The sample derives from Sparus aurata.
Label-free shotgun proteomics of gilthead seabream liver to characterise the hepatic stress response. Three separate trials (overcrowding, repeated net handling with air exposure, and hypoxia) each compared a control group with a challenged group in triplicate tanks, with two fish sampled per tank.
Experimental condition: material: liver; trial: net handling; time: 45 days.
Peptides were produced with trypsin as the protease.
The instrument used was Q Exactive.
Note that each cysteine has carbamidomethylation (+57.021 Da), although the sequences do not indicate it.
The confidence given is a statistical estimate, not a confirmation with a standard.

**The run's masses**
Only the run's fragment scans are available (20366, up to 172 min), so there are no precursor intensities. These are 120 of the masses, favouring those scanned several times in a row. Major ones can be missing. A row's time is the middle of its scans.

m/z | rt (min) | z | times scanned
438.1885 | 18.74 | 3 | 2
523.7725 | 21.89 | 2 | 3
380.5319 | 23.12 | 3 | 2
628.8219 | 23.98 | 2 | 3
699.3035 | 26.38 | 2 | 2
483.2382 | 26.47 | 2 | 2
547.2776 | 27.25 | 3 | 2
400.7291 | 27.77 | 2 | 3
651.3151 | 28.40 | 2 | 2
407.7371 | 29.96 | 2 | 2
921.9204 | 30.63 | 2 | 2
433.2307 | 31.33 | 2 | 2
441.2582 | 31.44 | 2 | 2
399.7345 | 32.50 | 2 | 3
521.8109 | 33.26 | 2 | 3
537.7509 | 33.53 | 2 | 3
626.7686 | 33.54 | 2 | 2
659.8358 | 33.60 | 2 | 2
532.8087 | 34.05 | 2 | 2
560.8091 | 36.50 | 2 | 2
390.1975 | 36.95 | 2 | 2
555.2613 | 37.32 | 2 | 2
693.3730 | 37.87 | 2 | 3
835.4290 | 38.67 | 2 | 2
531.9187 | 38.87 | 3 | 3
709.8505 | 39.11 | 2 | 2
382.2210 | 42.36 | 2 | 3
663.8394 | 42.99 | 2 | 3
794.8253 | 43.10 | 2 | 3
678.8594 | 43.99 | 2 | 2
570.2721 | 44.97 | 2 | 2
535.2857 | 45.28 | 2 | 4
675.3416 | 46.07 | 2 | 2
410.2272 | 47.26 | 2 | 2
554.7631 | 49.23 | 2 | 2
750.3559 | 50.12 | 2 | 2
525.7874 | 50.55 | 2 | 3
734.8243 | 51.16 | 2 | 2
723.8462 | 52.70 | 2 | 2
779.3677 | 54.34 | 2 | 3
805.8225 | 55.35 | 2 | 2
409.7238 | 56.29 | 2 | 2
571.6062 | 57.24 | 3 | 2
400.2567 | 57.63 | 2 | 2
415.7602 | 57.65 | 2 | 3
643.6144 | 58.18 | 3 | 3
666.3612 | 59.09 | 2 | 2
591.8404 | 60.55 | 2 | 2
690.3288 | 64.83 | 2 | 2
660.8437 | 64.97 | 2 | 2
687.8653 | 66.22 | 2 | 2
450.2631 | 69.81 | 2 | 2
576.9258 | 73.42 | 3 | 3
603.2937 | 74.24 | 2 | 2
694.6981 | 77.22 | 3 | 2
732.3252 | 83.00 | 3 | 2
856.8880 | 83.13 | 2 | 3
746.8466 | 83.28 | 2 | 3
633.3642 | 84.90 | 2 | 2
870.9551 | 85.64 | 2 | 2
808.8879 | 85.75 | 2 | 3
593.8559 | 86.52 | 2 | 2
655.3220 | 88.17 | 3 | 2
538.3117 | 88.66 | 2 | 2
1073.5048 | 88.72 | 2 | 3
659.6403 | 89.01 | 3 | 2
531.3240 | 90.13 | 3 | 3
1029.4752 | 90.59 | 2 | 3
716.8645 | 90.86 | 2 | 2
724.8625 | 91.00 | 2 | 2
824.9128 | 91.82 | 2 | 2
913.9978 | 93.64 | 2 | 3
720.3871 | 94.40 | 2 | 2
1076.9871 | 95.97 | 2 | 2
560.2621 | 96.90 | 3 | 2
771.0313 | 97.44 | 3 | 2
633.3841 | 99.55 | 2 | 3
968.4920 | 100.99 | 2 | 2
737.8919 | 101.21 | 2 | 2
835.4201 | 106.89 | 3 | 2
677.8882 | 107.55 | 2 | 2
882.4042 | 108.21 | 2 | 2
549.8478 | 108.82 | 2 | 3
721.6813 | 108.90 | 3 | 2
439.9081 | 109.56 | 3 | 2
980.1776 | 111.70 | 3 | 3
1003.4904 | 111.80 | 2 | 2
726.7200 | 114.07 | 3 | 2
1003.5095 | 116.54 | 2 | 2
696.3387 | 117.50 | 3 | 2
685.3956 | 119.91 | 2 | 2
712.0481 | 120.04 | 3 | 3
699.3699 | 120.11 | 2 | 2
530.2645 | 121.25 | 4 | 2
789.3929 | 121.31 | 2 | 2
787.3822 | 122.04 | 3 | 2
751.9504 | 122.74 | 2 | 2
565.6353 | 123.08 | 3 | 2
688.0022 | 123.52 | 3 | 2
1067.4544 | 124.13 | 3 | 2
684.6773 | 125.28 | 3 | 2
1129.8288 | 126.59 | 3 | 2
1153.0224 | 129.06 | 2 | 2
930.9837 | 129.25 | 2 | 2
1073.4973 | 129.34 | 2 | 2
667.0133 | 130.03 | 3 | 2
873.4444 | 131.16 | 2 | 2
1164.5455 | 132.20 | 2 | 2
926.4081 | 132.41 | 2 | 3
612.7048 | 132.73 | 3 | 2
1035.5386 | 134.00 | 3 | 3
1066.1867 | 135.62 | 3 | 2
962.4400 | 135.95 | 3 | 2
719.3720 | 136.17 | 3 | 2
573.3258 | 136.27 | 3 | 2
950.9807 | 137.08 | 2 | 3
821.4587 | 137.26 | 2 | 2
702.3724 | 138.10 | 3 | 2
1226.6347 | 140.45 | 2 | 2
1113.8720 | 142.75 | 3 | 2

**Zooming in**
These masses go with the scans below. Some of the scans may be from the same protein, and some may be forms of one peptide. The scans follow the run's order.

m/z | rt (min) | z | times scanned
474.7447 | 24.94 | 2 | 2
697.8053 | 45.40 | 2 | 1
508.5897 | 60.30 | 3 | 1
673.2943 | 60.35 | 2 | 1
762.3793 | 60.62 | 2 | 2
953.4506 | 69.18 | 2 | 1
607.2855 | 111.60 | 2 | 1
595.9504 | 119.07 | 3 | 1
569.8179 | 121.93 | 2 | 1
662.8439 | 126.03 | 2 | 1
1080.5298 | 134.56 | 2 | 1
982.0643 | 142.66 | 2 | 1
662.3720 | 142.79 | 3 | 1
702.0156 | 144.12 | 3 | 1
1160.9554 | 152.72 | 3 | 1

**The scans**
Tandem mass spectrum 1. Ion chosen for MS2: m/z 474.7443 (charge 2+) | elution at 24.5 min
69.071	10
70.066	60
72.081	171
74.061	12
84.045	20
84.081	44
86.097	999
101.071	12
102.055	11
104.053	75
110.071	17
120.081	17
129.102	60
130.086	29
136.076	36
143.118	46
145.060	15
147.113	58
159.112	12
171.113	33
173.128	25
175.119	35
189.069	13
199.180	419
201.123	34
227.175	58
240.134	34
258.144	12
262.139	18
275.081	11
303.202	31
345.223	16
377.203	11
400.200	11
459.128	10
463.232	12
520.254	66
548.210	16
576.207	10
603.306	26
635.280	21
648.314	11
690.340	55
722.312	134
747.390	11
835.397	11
Suggested sequence: LISDGCGVK (very high)
Assigned peaks: 147.113 is y1 | 303.202 is y3 | 463.232 is y4 | 520.254 is y5 | 635.280 is y6 | 722.312 is y7 | 835.397 is y8 | 227.175 is b2 | 129.102 is y1-H2O | 130.086 is y1-NH3 | 199.180 is a2 | 173.128 is int. IS-CO | 201.123 is int. IS | 275.081 is int. GCG | 72.081 is immonium V | 84.081 is immonium K-NH3 | 86.097 is immonium L/I

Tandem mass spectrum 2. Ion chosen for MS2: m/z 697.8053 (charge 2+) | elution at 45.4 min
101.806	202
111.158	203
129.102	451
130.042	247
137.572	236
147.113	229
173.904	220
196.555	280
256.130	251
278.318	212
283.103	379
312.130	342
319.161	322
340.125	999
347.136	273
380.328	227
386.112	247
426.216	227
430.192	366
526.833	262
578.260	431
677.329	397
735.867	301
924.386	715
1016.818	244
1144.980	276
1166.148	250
Suggested sequence: EGGGGISCVMQDGK (high)
Assigned peaks: 147.113 is y1 | 319.161 is y3 | 578.260 is y5 | 677.329 is y6 | 924.386 is y8 | 129.102 is y1-H2O | 430.192 is y4-NH3 | 283.103 is b4-H2O | 340.125 is b5-H2O | 347.136 is int. SCV

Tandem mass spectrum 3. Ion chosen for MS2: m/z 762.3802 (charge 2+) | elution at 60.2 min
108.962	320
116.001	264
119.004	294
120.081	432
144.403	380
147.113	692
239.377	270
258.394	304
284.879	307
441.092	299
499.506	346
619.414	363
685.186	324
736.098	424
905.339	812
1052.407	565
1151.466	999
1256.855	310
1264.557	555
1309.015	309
Suggested sequence: RTECENDFVLIK (high)
Assigned peaks: 147.113 is y1 | 619.414 is y5 | 905.339 is b7 | 1052.407 is b8 | 1151.466 is b9 | 1264.557 is b10 | 120.081 is immonium F

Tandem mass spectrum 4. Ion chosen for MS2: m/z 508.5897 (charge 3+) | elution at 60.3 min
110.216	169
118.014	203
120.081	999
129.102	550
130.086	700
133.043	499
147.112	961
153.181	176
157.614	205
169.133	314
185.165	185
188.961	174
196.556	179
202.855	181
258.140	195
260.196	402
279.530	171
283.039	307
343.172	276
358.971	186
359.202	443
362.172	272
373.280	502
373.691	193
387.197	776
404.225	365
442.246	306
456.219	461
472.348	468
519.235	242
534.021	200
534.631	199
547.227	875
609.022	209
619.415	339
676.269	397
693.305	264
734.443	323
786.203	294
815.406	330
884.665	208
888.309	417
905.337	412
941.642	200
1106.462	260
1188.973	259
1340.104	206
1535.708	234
Same neutral mass as scan 3, in a different charge state and at about the same time. Recurring here: scan 3's b7, y1 and y5.
Suggested sequence: RTECENDFVLIK (very high)
Assigned peaks: 147.112 is y1 | 260.196 is y2 | 373.280 is y3 | 472.348 is y4 | 619.415 is y5 | 734.443 is y6 | 387.197 is b3 | 547.227 is b4 | 676.269 is b5 | 905.337 is b7 | 129.102 is y1-H2O | 130.086 is y1-NH3 | 888.309 is b7-NH3 | 359.202 is a3 | 519.235 is a4 | 362.172 is int. DFV | 120.081 is immonium F | 133.043 is immonium C(cam)

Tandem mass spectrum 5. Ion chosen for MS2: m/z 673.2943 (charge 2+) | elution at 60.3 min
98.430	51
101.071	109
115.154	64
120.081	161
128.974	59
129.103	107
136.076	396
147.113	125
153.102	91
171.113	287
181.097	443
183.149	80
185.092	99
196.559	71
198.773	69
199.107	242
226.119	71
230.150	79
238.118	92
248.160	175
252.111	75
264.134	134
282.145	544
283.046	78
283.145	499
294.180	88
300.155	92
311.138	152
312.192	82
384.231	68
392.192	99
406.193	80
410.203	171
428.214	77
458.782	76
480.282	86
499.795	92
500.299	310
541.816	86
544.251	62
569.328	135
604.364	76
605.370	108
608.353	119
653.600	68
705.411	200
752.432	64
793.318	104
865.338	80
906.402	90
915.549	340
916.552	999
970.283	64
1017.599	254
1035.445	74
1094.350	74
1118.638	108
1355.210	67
Suggested sequence: YFEIEEEDGSK (very high)
Assigned peaks: 147.113 is y1 | 406.193 is y4 | 793.318 is y7 | 906.402 is y8 | 1035.445 is y9 | 311.138 is b2 | 129.103 is y1-H2O | 283.145 is a2 | 120.081 is immonium F | 136.076 is immonium Y

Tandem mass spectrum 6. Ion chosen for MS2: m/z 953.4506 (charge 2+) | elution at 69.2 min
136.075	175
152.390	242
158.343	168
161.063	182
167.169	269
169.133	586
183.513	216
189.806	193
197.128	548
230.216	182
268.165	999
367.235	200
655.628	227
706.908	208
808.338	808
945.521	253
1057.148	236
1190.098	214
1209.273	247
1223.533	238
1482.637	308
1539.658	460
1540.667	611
Suggested sequence: PVAVGPYGQTQPNCFDR (high)
Assigned peaks: 808.338 is y6 | 1482.637 is y12 | 1539.658 is y13 | 197.128 is b2 | 268.165 is b3 | 367.235 is b4 | 169.133 is a2 | 136.075 is immonium Y | 1540.667 is y13 iso1

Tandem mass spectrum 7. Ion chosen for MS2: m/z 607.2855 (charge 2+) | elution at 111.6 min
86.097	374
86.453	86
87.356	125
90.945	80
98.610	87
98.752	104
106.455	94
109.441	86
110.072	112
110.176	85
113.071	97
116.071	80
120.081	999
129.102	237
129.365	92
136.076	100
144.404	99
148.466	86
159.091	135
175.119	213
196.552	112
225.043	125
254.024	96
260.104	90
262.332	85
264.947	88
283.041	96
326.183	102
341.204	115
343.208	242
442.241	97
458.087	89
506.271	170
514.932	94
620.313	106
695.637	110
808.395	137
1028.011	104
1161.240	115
Suggested sequence: [Gln->pyro-Glu]-QFFSTNYPAR (very high)
Assigned peaks: 175.119 is y1 | 343.208 is y3 | 506.271 is y4 | 620.313 is y5 | 808.395 is y7 | 326.183 is y3-NH3 | 120.081 is immonium F | 136.076 is immonium Y

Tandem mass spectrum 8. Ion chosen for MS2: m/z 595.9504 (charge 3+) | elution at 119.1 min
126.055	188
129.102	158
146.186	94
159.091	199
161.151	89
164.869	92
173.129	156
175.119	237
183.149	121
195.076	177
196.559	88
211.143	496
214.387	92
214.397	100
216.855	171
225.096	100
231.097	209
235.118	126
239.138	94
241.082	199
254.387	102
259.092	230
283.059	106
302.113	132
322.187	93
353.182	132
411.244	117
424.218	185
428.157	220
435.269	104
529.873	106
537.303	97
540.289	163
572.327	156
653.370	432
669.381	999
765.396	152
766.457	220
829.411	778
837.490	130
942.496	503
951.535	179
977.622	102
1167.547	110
Suggested sequence: EELGNDWLCPHLFR (very high)
Assigned peaks: 175.119 is y1 | 322.187 is y2 | 435.269 is y3 | 572.327 is y4 | 669.381 is y5 | 829.411 is y6 | 942.496 is y7 | 259.092 is b2 | 241.082 is b2-H2O | 231.097 is a2 | 235.118 is int. PH | 302.113 is int. DW | 159.091 is immonium W

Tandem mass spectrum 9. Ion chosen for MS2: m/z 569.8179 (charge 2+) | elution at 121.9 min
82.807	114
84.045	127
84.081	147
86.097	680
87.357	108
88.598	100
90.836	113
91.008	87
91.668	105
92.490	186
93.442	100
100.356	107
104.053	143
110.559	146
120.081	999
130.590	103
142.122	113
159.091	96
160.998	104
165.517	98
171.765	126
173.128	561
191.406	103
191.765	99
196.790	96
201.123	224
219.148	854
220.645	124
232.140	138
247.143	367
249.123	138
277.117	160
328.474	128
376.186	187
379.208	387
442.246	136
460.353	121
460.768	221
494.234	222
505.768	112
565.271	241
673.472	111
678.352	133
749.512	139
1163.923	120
Suggested sequence: FVLTLAN[Deamidated]GRF (very high)
Assigned peaks: 379.208 is y3 | 494.234 is y4 | 565.271 is y5 | 678.352 is y6 | 247.143 is b2 | 219.148 is a2 | 86.097 is immonium L/I | 120.081 is immonium F

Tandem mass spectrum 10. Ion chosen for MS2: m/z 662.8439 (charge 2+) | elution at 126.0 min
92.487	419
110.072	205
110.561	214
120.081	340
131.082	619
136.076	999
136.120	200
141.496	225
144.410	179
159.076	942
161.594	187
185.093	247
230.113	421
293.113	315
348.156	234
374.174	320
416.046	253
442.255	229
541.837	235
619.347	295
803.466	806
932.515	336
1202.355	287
Suggested sequence: SAAYEALMEIVK (high)
Assigned peaks: 619.347 is y5 | 803.466 is y7 | 932.515 is y8 | 159.076 is b2 | 230.113 is b3 | 131.082 is a2 | 293.113 is int. YE | 374.174 is int. LME | 136.076 is immonium Y

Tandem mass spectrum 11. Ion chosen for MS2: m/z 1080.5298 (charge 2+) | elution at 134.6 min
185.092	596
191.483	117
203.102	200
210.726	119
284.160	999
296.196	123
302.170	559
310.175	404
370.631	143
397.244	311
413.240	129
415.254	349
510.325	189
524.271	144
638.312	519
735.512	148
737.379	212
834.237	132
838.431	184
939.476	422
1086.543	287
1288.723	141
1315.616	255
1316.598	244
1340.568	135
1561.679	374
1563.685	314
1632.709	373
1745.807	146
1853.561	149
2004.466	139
Suggested sequence: TTVLLADMNDFTTVNDVYK (very high)
Assigned peaks: 310.175 is y2 | 524.271 is y4 | 638.312 is y5 | 737.379 is y6 | 838.431 is y7 | 939.476 is y8 | 1086.543 is y9 | 1315.616 is y11 | 1561.679 is y13 | 1632.709 is y14 | 1745.807 is y15 | 203.102 is b2 | 302.170 is b3 | 415.254 is b4 | 185.092 is b2-H2O | 284.160 is b3-H2O | 397.244 is b4-H2O | 510.325 is b5-H2O | 413.240 is int. LLAD

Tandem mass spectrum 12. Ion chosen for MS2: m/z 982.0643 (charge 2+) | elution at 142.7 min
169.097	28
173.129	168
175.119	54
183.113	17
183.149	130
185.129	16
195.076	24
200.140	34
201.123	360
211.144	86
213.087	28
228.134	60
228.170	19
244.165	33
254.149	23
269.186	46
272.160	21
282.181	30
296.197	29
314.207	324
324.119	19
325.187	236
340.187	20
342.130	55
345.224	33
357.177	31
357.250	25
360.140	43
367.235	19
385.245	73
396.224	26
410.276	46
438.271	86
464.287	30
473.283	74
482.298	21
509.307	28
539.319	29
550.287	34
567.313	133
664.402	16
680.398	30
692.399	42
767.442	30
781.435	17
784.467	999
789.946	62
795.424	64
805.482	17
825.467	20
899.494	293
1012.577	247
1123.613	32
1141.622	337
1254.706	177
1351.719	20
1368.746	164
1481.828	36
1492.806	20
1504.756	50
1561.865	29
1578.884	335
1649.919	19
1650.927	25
Suggested sequence: SLLAPLNLEIDPTIQAVR (very high)
Assigned peaks: 175.119 is y1 | 345.224 is y3 | 473.283 is y4 | 784.467 is y7 | 899.494 is y8 | 1012.577 is y9 | 1141.622 is y10 | 1254.706 is y11 | 1368.746 is y12 | 1481.828 is y13 | 1578.884 is y14 | 789.946 is y14 2+ | 1649.919 is y15 | 825.467 is y15 2+ | 201.123 is b2 | 314.207 is b3 | 385.245 is b4 | 482.298 is b5 | 767.442 is y7-NH3 | 1123.613 is y10-H2O | 1351.719 is y12-NH3 | 1561.865 is y14-NH3 | 781.435 is y14-NH3 2+ | 183.113 is b2-H2O | 296.197 is b3-H2O | 367.235 is b4-H2O | 464.287 is b5-H2O | 692.399 is b7-NH3 | 805.482 is b8-NH3 | 173.129 is a2 | 357.250 is a4 | 169.097 is int. AP | 183.149 is int. PL-CO | 185.129 is int. LA | 200.140 is int. LN-CO | 211.144 is int. PL | 213.087 is int. DP | 228.134 is int. LN | 282.181 is int. LAP | 325.187 is int. PLN | 357.177 is int. NLE | 396.224 is int. APLN | 438.271 is int. PLNL | 567.313 is int. PLNLE | 680.398 is int. PLNLEI | 1650.927 is y15 iso1

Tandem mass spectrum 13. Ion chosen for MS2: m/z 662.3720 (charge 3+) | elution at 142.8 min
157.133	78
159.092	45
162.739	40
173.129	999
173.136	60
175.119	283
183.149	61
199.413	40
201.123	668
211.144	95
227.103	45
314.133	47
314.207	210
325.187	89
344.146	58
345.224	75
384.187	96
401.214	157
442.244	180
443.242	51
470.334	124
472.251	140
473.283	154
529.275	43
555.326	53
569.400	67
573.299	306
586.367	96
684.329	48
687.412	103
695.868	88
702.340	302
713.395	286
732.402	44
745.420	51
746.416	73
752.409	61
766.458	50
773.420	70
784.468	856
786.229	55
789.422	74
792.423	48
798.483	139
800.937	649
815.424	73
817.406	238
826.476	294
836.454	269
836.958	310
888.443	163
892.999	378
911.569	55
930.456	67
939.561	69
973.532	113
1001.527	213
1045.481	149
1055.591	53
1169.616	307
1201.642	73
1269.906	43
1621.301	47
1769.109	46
Compared with scan 12, this peptide measures about 21.98 Da heavier. Recurring here: scan 12's b2, b3, y1, y3, y4 and y7. Moved by the same mass, divided by the ion's charge: that scan's y14 2+ to 800.937, y15 2+ to 836.454.
Suggested sequence: SLLAPLNLEIDPTIQAVR + a sodium ion in place of a proton (+21.982 Da) (site open) (high)
Assigned peaks: 175.119 is y1 | 345.224 is y3 | 473.283 is y4 | 586.367 is y5 | 687.412 is y6 | 784.468 is y7 | 695.868 is y12 2+ | 752.409 is y13 2+ | 800.937 is y14 2+ | 836.454 is y15 2+ | 892.999 is y16 2+ | 201.123 is b2 | 314.207 is b3 | 973.532 is b9 | 1201.642 is b11 | 766.458 is y7-H2O | 573.299 is y10-H2O 2+ | 792.423 is y14-NH3 2+ | 173.129 is a2 | 183.149 is int. PL-CO | 211.144 is int. PL | 314.133 is int. DPT | 325.187 is int. PLN | 836.958 is y15 2+ iso1

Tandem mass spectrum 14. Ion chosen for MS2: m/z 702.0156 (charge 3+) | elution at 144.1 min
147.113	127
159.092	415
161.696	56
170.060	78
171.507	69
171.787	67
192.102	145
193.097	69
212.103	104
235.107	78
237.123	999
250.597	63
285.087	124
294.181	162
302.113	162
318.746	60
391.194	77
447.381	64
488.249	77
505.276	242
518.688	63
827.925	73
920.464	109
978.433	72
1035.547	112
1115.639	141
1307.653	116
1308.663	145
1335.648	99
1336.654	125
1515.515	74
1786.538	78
Suggested sequence: TYWDFEFPRPFLPNFK (high)
Assigned peaks: 147.113 is y1 | 294.181 is y2 | 505.276 is y4 | 1115.639 is y9 | 920.464 is y14 2+ | 391.194 is y3-NH3 | 488.249 is y4-NH3 | 237.123 is a2 | 212.103 is int. PN | 302.113 is int. WD | 159.092 is immonium W

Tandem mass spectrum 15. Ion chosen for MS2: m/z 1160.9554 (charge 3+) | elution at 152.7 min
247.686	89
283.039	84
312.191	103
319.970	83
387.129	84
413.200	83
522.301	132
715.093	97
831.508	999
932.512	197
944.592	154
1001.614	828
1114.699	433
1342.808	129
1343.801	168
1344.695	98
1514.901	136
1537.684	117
Suggested sequence: EGKYDLLLSDPIYSGSDLTADILGLPLVFSLR (high)
Assigned peaks: 522.301 is y4 | 831.508 is y7 | 944.592 is y8 | 1001.614 is y9 | 1114.699 is y10 | 1342.808 is y12 | 1514.901 is y14 | 932.512 is b8 | 1344.695 is b12 | 413.200 is int. LSDP | 1343.801 is y12 iso1

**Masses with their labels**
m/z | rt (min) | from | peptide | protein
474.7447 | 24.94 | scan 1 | LISDGCGVK | RPL10L
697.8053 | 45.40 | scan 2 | EGGGGISCVMQDGK | CPOX
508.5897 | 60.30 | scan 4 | RTECENDFVLIK | Cytoskeletal type II keratin 8 (A0A1S6JYS2)
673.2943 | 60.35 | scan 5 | YFEIEEEDGSK | CPOX
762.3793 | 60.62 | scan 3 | RTECENDFVLIK | Cytoskeletal type II keratin 8 (A0A1S6JYS2)
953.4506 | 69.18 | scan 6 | PVAVGPYGQTQPNCFDR | ROMO1
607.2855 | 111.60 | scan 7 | [Gln->pyro-Glu]-QFFSTNYPAR | RIDA
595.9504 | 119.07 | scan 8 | EELGNDWLCPHLFR | DERA
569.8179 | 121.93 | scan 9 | FVLTLAN[Deamidated]GRF | DHRS1
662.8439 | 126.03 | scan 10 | SAAYEALMEIVK | KPNB1
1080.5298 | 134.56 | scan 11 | TTVLLADMNDFTTVNDVYK | RIDA
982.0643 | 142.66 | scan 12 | SLLAPLNLEIDPTIQAVR | Cytoskeletal type II keratin 8 (A0A1S6JYS2)
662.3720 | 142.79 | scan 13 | SLLAPLNLEIDPTIQAVR + a sodium ion in place of a proton (+21.982 Da) (site open) | Cytoskeletal type II keratin 8 (A0A1S6JYS2)
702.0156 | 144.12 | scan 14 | TYWDFEFPRPFLPNFK | a variant or close relative of UDP-glucuronosyltransferase (A0A671U414)
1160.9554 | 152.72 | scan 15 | EGKYDLLLSDPIYSGSDLTADILGLPLVFSLR | a variant or close relative of UDP-glucuronosyltransferase (A0A671U414)

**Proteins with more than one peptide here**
- Scans 2 and 5: 2 peptides of Oxygen-dependent coproporphyrinogen-III oxidase, mitochondrial (CPOX, A0A671YYS3). These scans cover residues 187-200 and 265-275 of its 455 residues.
- Scans 3, 4, 12 and 13: 2 peptides of Cytoskeletal type II keratin 8 (A0A1S6JYS2). These scans cover residues 101-118 and 216-227 of its 540 residues.
- Scans 7 and 11: 2 peptides of 2-iminobutanoate/2-iminopropanoate deaminase (RIDA, A0A671VBT4). These scans cover residues 79-107 of its 136 residues.
- Scans 14 and 15: 2 peptides of UDP-glucuronosyltransferase (LOC115582280, A0A671U414) or of its close relatives.